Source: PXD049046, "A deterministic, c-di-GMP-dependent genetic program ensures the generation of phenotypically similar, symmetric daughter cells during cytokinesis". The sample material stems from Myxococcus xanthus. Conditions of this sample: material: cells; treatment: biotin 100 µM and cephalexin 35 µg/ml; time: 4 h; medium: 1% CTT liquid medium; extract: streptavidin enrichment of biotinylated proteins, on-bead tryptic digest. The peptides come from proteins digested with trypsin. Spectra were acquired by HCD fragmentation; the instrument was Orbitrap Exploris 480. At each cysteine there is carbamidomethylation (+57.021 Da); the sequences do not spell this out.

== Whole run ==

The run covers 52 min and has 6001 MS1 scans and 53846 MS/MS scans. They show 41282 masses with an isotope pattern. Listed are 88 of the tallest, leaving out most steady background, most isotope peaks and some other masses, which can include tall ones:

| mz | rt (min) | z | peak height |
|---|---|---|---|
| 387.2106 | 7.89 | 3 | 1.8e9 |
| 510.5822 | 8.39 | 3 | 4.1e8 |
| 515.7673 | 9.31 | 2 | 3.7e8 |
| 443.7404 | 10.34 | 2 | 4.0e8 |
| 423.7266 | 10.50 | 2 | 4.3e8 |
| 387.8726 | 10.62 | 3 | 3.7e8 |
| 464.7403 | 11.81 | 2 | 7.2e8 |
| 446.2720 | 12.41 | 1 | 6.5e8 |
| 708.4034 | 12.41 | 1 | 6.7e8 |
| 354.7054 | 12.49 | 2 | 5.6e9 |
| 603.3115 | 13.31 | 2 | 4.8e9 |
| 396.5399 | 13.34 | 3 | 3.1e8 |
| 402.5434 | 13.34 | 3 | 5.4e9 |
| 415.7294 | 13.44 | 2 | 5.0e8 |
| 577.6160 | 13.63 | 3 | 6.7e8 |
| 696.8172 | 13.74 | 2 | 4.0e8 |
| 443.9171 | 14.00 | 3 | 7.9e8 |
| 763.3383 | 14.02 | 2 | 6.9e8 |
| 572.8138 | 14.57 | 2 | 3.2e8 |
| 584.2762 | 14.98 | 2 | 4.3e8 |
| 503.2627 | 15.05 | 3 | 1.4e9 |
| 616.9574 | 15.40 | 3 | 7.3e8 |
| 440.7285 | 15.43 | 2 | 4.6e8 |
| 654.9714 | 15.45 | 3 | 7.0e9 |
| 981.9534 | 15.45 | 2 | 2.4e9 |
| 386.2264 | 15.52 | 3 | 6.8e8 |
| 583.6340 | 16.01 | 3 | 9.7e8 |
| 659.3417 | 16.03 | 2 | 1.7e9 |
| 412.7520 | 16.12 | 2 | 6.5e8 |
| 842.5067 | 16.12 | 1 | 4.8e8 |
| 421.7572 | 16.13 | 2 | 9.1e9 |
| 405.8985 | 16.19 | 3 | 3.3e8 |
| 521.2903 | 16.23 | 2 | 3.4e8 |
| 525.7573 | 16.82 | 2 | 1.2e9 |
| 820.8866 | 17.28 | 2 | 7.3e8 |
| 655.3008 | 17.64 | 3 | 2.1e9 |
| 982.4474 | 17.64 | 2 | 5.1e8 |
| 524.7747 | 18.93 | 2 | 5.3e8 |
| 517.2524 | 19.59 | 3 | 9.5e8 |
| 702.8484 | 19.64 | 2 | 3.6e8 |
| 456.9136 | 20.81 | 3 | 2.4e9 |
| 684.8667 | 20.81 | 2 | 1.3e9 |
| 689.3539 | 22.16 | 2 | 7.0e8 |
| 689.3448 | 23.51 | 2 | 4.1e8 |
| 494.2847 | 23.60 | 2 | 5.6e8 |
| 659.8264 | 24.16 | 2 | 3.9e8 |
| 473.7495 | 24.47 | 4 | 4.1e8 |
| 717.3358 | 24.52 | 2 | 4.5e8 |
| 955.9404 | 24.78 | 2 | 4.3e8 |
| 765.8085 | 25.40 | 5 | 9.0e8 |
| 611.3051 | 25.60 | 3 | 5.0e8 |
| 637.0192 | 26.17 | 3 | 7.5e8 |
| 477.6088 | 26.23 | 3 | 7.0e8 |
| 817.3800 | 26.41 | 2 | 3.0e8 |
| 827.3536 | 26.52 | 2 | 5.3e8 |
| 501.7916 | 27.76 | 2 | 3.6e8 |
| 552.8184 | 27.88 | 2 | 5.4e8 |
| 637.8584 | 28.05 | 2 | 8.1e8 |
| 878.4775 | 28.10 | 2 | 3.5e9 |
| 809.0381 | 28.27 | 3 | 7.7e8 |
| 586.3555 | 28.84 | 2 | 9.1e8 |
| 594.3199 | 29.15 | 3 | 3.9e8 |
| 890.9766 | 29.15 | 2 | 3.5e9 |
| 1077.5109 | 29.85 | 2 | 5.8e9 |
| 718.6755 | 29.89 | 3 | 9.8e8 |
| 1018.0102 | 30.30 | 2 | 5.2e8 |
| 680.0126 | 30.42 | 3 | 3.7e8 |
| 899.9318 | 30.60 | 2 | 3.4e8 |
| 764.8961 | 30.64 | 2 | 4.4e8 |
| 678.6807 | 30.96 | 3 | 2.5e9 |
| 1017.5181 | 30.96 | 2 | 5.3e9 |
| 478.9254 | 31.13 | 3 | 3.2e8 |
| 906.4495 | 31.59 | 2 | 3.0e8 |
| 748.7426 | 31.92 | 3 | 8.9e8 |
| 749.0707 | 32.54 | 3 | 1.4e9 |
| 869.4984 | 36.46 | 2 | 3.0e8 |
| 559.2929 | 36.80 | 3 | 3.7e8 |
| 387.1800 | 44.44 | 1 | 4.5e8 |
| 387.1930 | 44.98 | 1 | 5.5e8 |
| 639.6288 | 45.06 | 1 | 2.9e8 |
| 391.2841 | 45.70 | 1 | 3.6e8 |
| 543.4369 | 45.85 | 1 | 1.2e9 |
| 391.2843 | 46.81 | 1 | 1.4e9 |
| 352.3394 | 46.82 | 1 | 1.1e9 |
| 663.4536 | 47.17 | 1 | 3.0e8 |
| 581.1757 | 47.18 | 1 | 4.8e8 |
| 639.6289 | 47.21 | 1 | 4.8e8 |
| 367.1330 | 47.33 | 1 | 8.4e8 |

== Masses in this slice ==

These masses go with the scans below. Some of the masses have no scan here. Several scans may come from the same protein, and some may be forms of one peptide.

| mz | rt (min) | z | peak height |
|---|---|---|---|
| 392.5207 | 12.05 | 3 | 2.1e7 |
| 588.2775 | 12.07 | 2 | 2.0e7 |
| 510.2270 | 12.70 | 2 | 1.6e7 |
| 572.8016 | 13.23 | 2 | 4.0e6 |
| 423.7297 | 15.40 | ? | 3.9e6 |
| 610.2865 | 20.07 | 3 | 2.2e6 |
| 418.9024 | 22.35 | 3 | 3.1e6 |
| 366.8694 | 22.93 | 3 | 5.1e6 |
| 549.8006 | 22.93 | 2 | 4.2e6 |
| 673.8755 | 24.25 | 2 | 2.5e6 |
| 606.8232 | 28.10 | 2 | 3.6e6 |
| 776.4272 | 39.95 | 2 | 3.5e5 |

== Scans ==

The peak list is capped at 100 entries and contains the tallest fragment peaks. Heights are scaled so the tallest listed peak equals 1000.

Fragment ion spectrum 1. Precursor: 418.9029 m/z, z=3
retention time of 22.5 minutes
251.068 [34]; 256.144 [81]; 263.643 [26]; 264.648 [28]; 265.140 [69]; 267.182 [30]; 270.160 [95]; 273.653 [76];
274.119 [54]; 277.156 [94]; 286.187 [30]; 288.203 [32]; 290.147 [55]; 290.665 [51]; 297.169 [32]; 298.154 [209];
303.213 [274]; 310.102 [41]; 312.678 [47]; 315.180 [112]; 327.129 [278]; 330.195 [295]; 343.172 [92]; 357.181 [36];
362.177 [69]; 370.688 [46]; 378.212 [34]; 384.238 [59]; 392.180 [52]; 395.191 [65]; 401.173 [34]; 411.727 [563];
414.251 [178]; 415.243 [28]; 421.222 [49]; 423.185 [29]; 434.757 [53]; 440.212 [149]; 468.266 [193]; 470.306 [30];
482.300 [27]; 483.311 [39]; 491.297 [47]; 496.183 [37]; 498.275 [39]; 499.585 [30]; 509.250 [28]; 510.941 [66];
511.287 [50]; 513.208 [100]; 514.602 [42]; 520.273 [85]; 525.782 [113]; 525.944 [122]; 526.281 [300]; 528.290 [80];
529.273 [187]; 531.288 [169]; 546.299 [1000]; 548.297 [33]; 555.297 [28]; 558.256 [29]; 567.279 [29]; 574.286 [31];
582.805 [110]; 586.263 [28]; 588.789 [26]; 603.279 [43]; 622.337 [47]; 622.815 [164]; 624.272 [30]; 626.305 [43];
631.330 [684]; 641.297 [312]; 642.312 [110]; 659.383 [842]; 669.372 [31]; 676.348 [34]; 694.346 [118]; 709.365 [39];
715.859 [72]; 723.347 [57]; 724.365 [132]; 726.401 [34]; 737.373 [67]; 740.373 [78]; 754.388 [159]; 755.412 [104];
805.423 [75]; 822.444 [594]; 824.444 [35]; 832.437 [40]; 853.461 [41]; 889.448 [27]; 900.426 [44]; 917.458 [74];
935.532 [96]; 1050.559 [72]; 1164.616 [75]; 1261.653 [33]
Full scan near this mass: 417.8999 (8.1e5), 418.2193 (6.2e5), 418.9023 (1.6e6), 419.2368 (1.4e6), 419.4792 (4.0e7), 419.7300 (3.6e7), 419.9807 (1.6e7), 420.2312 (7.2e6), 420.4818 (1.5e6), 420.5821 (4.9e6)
Match: SWLLTVDHKR
Estimated probability: 90%
Source protein: Cytochrome c oxidase subunit 1 (BHS09_30455, A0AAE6KV75)
Fragment annotation: 274.119 b2, 286.187 y2-NH3, 303.213 y2, 378.212 y6++, 434.757 y7++, 491.297 y8++, 555.297 y4, 755.412 y6

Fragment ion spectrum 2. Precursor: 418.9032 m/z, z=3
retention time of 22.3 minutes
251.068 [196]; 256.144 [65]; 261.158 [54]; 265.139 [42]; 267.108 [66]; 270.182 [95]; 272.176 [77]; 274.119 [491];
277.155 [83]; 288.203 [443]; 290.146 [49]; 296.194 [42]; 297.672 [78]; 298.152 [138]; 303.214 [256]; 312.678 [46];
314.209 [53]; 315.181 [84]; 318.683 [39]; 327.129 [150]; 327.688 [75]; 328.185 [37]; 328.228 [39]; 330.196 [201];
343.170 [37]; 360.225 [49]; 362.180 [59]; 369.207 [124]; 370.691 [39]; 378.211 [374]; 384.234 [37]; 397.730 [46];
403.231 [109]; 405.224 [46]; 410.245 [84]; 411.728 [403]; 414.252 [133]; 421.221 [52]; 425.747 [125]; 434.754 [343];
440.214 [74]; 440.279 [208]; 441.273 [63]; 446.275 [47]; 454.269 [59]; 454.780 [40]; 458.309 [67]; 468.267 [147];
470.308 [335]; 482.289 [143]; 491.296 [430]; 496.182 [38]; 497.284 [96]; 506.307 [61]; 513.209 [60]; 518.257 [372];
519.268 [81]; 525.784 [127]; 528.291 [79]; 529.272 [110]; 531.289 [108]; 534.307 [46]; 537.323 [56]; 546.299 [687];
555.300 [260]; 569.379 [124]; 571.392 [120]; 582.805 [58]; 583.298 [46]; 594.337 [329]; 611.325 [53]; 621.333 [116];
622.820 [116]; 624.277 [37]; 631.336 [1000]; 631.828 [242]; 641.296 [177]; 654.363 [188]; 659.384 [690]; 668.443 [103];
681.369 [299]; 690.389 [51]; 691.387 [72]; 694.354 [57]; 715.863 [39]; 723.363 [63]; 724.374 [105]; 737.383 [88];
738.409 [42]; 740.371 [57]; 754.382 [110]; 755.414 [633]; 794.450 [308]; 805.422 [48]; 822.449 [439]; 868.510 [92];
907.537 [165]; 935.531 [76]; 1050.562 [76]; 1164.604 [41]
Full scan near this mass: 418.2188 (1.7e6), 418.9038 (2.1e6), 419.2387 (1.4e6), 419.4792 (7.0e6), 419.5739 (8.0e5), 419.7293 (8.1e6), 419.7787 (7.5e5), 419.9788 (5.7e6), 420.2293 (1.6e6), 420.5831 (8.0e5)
The same precursor as scan 1 and at about the same time. Shared peaks include scan 1's b2, y2, y4, y6, y6++, y7++ and y8++.
Match: SWLLTVDHKR
Estimated probability: 99%
Source protein: Cytochrome c oxidase subunit 1 (BHS09_30455, A0AAE6KV75)
Fragment annotation: 274.119 b2, 296.194 int LTV-H2O, 303.214 y2, 314.209 int LTV, 318.683 y5-H2O++, 327.688 y5++, 369.207 y6-H2O++, 378.211 y6++, 425.747 y7-H2O++, 434.754 y7++, 482.289 y8-H2O++, 491.296 y8++, 555.300 y4, 654.363 y5, 755.414 y6
Probably mixed in: FTVLISPHVNK/3 at m/z 418.91, with 261.158 y2, 360.225 y3, 497.284 y4, 594.337 y5, 681.369 y6, 794.450 y7, 907.537 y8

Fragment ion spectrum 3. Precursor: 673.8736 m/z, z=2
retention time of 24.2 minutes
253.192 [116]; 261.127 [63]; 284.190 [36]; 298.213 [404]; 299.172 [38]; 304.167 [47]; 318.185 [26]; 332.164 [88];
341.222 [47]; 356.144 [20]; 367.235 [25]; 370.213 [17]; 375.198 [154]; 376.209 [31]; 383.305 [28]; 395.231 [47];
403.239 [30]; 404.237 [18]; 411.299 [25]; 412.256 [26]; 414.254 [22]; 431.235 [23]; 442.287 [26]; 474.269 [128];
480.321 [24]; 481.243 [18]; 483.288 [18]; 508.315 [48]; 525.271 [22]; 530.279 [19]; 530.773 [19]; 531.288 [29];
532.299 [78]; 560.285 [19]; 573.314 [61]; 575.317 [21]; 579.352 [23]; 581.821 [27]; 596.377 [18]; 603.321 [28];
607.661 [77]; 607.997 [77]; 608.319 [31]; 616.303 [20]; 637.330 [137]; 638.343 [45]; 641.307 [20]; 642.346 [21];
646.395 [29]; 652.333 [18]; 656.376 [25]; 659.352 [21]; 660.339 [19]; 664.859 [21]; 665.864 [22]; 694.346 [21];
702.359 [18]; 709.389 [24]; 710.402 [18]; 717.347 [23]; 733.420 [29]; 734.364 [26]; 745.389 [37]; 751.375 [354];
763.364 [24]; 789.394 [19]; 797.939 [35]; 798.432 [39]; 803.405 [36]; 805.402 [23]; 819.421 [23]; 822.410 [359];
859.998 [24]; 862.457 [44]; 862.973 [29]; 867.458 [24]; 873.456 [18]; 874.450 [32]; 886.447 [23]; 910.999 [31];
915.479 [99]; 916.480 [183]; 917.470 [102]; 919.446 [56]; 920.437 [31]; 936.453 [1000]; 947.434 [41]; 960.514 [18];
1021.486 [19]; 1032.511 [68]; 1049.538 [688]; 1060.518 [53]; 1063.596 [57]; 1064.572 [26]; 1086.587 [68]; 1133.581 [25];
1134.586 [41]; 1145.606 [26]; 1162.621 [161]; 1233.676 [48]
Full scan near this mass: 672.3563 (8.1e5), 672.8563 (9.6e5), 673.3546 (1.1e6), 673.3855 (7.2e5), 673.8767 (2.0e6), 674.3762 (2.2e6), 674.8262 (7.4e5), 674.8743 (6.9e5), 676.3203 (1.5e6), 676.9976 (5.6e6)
Match: LAILNANYVAER
Estimated probability: 99%
Source protein: Glycine dehydrogenase (decarboxylating) (gcvP, Q1D7X2)
Fragment annotation: 298.213 b3, 299.172 int LNA, 375.198 y3, 383.305 a4, 411.299 b4, 412.256 int AILN, 474.269 y4, 508.315 b5-NH3, 525.271 y9++, 579.352 b6-NH3, 581.821 y10++, 596.377 b6, 637.330 y5, 751.375 y6, 822.410 y7, 936.453 y8, 1032.511 y9-NH3, 1049.538 y9, 1145.606 y10-NH3, 1162.621 y10

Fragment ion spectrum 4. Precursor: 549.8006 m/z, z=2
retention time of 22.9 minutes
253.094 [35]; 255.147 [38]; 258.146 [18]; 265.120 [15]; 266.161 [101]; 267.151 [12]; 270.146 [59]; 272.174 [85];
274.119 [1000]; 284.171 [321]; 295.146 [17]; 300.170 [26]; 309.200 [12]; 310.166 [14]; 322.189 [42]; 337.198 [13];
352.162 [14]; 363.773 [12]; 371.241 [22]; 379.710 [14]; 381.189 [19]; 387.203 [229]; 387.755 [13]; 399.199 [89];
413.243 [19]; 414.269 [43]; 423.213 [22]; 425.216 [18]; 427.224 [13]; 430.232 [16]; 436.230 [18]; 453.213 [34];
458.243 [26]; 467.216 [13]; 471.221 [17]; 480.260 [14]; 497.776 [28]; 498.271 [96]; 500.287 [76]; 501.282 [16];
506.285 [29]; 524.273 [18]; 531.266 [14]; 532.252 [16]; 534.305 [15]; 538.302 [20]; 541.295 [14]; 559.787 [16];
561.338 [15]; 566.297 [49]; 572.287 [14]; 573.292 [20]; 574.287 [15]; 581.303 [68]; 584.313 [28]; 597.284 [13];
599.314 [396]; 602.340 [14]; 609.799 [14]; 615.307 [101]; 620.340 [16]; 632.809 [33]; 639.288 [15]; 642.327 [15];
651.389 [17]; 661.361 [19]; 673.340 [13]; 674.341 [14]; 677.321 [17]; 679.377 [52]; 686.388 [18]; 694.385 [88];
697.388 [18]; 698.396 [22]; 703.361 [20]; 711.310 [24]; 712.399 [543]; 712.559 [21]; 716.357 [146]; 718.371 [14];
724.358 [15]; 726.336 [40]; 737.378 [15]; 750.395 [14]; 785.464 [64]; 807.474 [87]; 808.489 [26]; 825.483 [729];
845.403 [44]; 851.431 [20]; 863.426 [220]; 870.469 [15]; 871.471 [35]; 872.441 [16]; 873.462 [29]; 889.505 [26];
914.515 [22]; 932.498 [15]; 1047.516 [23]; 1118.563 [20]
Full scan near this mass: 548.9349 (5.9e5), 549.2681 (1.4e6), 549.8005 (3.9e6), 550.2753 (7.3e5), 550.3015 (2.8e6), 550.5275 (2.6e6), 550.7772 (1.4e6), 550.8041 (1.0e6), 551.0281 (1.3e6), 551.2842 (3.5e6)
Against scan 1, this peptide measures about 156.10 Da lighter. The peaks in common include scan 1's b2. Shifted by that mass, divided by the ion's charge: scan 1's y4 to 399.199 (y3 here), y6 to 599.314 (y5 here), y8++ to 413.243 (y7++ here).
Match: SWLLTVDHK
Estimated probability: 99%
Source protein: Cytochrome c oxidase subunit 1 (BHS09_30455, A0AAE6KV75)
Fragment annotation: 253.094 int DH, 266.161 y2-H2O, 274.119 b2, 284.171 y2, 300.170 int WL, 352.162 int VDH, 381.189 y3-H2O, 387.203 b3, 399.199 y3, 413.243 y7++, 480.260 y4-H2O, 497.776 y8-NH3++, 498.271 y4, 500.287 b4, 506.285 y8++, 581.303 y5-H2O, 599.314 y5, 694.385 y6-H2O, 712.399 y6, 807.474 y7-H2O, 825.483 y7
Probably mixed in: SFFTDEVPR/2 at m/z 549.27, with 272.174 y2, 371.241 y3, 615.307 y5, 716.357 y6, 863.426 y7

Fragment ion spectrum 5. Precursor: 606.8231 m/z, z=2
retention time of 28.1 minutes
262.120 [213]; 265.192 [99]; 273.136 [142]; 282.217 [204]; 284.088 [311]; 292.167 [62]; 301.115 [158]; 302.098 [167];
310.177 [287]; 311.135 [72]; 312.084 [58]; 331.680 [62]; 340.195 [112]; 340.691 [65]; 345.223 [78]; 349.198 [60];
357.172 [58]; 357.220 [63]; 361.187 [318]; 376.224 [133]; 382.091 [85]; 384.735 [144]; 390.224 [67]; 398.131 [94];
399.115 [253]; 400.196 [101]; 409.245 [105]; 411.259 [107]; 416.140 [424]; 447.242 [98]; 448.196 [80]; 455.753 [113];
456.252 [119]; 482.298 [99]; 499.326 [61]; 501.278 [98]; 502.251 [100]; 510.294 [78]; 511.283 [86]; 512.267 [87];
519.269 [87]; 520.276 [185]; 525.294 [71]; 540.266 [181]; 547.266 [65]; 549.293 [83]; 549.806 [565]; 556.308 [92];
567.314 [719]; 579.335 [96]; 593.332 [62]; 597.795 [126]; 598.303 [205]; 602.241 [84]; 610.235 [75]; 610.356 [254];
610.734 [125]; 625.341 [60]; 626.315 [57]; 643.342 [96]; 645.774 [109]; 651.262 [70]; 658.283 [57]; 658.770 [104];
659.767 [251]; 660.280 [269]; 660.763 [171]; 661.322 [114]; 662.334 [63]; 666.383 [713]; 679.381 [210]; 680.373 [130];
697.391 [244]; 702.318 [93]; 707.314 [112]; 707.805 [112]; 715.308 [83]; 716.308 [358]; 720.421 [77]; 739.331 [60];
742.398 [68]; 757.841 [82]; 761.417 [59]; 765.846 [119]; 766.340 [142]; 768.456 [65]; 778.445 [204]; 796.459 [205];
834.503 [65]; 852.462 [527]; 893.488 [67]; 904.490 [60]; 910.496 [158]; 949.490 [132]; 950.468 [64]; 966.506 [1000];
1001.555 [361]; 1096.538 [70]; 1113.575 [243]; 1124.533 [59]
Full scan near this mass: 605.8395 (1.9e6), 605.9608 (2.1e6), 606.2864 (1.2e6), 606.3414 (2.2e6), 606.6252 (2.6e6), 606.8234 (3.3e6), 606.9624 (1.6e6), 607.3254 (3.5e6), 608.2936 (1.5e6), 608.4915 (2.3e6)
Match: VFNWVGTVYK
Estimated probability: 99%
Source protein: Cytochrome c oxidase subunit 1 (BHS09_30455, A0AAE6KV75)
Fragment annotation: 292.167 y2-H2O, 310.177 y2, 361.187 b3, 400.196 int NWV, 409.245 y3, 448.196 int FNW, 510.294 y4, 519.269 a4, 547.266 b4, 567.314 y5, 666.383 y6, 852.462 y7, 966.506 y8, 1096.538 y9-NH3, 1113.575 y9

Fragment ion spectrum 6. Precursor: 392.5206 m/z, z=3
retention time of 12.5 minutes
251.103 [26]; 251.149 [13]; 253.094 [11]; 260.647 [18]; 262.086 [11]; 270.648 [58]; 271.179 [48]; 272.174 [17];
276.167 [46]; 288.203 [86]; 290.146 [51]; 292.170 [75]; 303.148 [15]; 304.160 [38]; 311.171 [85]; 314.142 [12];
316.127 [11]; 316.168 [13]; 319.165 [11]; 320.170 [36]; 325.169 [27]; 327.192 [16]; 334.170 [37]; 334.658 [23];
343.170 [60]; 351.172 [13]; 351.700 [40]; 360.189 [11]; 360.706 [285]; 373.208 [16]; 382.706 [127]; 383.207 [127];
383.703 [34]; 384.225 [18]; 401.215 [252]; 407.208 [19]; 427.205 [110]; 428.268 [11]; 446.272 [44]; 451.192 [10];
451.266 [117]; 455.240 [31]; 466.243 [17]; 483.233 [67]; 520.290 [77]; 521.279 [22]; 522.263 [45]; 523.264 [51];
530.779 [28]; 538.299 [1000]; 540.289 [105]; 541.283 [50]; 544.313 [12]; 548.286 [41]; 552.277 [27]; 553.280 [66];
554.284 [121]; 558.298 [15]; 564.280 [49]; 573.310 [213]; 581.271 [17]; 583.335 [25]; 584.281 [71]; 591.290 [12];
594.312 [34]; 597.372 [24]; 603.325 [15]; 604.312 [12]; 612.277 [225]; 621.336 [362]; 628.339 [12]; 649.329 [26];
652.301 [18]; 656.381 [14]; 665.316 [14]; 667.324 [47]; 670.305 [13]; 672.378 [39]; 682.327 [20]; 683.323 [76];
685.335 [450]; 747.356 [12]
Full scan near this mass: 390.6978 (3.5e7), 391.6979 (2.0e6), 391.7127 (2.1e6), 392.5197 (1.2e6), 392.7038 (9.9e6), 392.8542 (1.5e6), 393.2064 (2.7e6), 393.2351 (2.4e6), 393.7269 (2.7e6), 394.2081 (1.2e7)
Match: RYYEYPER
Estimated probability: 90%
Source protein: Cytochrome c oxidase subunit 1 (BHS09_30455, A0AAE6KV75)
Fragment annotation: 303.148 b2-NH3, 304.160 y2, 320.170 b2, 383.207 y3-H2O, 401.215 y3, 455.240 a3, 483.233 b3, 564.280 y4, 584.281 a4, 612.277 b4

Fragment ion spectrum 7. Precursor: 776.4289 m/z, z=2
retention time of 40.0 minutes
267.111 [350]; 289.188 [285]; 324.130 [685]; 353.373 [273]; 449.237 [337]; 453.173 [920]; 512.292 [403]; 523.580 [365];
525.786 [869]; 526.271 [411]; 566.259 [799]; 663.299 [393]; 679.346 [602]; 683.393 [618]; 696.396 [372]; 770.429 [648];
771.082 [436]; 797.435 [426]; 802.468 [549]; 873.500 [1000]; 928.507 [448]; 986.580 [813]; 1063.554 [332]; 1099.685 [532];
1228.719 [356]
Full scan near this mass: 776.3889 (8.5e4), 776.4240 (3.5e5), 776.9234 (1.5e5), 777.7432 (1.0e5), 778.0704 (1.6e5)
Match: GEHELLAALESIAAK
Estimated probability: 90%
Source protein: Glycine dehydrogenase (decarboxylating) (gcvP, Q1D7X2)
Fragment annotation: 267.111 int EH, 289.188 y3, 324.130 b3, 453.173 b4, 566.259 b5, 679.346 b6, 683.393 y13++, 802.468 y8, 873.500 y9, 986.580 y10, 1063.554 b10, 1099.685 y11, 1228.719 y12

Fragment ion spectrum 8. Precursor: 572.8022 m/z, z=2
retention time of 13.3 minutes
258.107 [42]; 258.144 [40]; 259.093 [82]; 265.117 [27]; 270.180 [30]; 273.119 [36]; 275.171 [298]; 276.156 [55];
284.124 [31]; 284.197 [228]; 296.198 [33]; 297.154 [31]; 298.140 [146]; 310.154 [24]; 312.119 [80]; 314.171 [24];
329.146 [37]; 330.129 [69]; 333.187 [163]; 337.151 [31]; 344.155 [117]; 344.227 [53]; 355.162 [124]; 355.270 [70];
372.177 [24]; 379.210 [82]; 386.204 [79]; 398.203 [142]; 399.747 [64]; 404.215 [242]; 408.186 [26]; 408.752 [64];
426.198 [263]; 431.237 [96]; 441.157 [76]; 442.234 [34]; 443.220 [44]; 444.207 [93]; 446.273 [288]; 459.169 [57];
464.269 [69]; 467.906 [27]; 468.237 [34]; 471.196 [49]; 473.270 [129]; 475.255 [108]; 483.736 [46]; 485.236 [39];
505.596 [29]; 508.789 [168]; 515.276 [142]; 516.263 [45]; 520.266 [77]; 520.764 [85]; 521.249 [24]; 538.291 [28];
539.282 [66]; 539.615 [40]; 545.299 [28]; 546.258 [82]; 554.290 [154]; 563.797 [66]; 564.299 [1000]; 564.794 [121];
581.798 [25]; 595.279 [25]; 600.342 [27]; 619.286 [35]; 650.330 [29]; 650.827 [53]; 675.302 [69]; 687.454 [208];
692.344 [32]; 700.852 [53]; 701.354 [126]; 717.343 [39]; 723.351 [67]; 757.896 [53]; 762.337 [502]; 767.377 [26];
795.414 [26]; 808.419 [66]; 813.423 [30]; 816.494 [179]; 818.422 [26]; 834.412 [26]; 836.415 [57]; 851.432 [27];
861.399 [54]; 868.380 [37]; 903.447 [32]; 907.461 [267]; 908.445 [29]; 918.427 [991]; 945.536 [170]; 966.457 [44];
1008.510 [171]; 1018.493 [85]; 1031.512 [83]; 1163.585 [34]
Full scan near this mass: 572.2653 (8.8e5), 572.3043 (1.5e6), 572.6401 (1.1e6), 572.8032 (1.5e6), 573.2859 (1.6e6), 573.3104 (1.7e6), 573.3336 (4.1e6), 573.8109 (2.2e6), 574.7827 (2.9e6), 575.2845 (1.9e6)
Match: IIGVSEDAQGR
Estimated probability: 99%
Source protein: Glycine dehydrogenase (decarboxylating) (gcvP, Q1D7X2)
Fragment annotation: 270.180 int IGV, 284.197 b3, 329.146 y6-H2O++, 431.237 y4, 516.263 y10++, 546.258 y5, 563.797 precursor-H2O++, 675.302 y6, 762.337 y7, 861.399 y8, 918.427 y9, 1031.512 y10

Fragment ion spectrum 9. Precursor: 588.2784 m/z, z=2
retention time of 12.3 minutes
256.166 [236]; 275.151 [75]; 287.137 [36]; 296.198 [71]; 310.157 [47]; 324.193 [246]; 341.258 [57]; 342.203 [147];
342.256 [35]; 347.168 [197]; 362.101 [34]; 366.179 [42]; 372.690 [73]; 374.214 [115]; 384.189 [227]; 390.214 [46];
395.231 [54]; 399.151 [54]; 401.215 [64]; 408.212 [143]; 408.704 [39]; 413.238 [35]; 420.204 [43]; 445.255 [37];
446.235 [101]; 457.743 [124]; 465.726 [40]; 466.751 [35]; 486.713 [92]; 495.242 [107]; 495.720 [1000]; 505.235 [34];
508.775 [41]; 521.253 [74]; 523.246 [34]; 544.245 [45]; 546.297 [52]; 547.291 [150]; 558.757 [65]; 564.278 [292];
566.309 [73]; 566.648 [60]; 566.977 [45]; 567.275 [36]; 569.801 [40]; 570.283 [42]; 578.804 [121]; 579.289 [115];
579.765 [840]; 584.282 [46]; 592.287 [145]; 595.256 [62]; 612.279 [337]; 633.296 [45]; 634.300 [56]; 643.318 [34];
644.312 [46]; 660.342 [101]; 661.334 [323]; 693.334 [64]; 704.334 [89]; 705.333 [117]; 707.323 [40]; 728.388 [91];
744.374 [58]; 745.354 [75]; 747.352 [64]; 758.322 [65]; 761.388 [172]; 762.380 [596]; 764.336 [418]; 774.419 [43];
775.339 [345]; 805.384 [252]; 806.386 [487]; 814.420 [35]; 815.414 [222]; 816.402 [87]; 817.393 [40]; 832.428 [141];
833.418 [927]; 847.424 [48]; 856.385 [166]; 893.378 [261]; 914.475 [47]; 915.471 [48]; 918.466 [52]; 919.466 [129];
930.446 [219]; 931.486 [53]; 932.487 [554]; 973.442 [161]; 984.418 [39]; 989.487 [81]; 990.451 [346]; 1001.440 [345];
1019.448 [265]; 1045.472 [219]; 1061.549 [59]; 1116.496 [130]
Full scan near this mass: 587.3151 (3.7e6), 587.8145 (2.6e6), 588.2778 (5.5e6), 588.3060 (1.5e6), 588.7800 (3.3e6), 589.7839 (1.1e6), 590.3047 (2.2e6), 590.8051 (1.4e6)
Same neutral mass as scan 6, in a different charge state and at about the same time. Recurring here: that scan's b4, y3 and y4.
Match: RYYEYPER
Estimated probability: 99%
Source protein: Cytochrome c oxidase subunit 1 (BHS09_30455, A0AAE6KV75)
Fragment annotation: 287.137 y2-NH3, 347.168 y5++, 384.189 y3-NH3, 401.215 y3, 564.278 y4, 579.765 precursor-NH3++, 584.282 a4, 595.256 b4-NH3, 612.279 b4, 747.352 a5, 758.322 b5-NH3, 775.339 b5, 856.385 y6, 973.442 a7, 984.418 b7-NH3, 1001.440 b7, 1019.448 y7
Probably mixed in: ELVATNTVNGR/2 at m/z 587.31, with 342.203 b3, 413.238 b4, 445.255 y4, 546.297 y5, 660.342 y6, 761.388 y7, 832.428 y8

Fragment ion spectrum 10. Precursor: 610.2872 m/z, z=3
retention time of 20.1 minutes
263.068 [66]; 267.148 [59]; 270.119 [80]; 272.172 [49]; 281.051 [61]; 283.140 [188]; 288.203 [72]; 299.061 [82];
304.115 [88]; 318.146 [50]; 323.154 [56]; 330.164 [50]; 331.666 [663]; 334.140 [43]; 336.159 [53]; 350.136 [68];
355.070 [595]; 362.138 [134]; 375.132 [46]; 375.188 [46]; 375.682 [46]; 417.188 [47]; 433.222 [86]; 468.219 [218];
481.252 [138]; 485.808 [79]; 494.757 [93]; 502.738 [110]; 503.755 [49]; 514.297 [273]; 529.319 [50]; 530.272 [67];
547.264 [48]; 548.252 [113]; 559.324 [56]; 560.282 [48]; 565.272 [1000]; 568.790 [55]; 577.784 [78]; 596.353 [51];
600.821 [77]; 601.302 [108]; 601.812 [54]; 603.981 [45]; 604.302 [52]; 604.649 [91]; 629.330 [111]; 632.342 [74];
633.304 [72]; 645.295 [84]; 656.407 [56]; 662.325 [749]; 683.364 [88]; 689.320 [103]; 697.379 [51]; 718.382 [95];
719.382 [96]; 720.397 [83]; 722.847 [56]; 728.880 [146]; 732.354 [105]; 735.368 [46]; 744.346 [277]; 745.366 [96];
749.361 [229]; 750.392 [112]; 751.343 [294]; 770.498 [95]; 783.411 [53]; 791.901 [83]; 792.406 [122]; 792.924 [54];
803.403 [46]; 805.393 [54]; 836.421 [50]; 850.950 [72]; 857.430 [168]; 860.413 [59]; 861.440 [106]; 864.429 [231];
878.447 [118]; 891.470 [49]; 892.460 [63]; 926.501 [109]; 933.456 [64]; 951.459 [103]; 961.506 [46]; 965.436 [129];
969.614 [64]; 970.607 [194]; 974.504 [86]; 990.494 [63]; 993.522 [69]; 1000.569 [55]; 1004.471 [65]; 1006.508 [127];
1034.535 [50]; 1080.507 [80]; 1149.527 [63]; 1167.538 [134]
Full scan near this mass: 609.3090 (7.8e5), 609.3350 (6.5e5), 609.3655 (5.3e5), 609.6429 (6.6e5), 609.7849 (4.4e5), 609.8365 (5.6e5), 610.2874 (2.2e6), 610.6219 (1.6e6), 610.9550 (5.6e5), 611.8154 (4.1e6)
Match: SKGYEWLSESPPPTHN
Estimated probability: 99%
Source protein: Cytochrome c oxidase subunit 1 (BHS09_30455, A0AAE6KV75)
Fragment annotation: 270.119 y2, 283.140 y5++, 304.115 int SES, 323.154 y6-NH3++, 330.164 int LSE, 331.666 y6++, 350.136 int GYE, 375.188 y7++, 433.222 int PPTH, 468.219 y4, 530.272 int PPPTH, 547.264 y5-H2O, 548.252 y5-NH3, 565.272 b5, 645.295 y6-NH3, 662.325 y6, 749.361 y7, 751.343 b6, 864.429 b7, 933.456 b8-H2O, 951.459 b8, 965.436 y9, 1080.507 b9, 1149.527 b10-H2O, 1167.538 b10

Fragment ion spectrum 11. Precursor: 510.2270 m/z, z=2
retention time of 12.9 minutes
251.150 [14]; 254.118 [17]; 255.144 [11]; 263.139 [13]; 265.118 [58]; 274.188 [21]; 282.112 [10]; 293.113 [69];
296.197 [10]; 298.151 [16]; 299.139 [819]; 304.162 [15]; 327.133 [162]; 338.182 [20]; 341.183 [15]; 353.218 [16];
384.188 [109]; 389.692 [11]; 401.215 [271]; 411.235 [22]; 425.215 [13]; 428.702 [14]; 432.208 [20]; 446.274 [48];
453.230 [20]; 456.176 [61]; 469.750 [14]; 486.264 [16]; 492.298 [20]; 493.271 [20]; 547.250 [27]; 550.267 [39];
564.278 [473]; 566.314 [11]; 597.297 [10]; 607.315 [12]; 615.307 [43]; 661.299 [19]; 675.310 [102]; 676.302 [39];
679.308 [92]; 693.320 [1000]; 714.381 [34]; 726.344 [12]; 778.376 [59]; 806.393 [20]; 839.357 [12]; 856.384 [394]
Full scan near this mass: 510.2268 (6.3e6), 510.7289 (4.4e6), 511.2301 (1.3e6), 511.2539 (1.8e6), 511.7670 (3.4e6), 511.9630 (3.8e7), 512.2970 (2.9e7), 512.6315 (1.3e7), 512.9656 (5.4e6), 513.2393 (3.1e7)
Relative to scan 6, this peptide measures about 156.10 Da lighter. Recurring here: scan 6's y2, y3 and y4. Moved by the same mass: that scan's b3 to 327.133 (b2 here), b4 to 456.176 (b3 here).
Match: YYEYPER
Estimated probability: 99%
Source protein: Cytochrome c oxidase subunit 1 (BHS09_30455, A0AAE6KV75)
Fragment annotation: 265.118 int YE-CO, 293.113 int YE, 299.139 a2, 304.162 y2, 327.133 b2, 384.188 y3-NH3, 401.215 y3, 456.176 b3, 547.250 y4-NH3, 564.278 y4, 675.310 y5-H2O, 693.320 y5, 839.357 y6-NH3, 856.384 y6

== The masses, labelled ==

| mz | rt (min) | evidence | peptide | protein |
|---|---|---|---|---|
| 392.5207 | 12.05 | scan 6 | RYYEYPER | Cytochrome c oxidase subunit 1 (A0AAE6KV75) |
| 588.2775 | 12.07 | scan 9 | RYYEYPER | Cytochrome c oxidase subunit 1 (A0AAE6KV75) |
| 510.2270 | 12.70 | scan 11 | YYEYPER | Cytochrome c oxidase subunit 1 (A0AAE6KV75) |
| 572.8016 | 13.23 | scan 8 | IIGVSEDAQGR | gcvP |
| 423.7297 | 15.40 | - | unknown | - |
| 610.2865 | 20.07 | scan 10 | SKGYEWLSESPPPTHN | Cytochrome c oxidase subunit 1 (A0AAE6KV75) |
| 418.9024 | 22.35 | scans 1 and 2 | SWLLTVDHKR | Cytochrome c oxidase subunit 1 (A0AAE6KV75) |
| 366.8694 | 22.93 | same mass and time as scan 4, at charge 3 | SWLLTVDHK | Cytochrome c oxidase subunit 1 (A0AAE6KV75) |
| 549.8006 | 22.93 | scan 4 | SWLLTVDHK | Cytochrome c oxidase subunit 1 (A0AAE6KV75) |
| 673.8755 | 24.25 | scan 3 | LAILNANYVAER | gcvP |
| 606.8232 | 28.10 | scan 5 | VFNWVGTVYK | Cytochrome c oxidase subunit 1 (A0AAE6KV75) |
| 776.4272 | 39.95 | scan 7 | GEHELLAALESIAAK | gcvP |

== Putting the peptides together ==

- Scans 1, 2, 4, 5, 6, 9, 10 and 11: 6 peptides of Cytochrome c oxidase subunit 1 (BHS09_30455, A0AAE6KV75). These scans cover residues 35-44, 345-354, 464-471 and 514-529 of its 556 residues.
- Scans 3, 7 and 8: 3 peptides of Glycine dehydrogenase (decarboxylating) (gcvP, Q1D7X2). These scans cover residues 60-74, 301-311 and 786-797 of its 971 residues.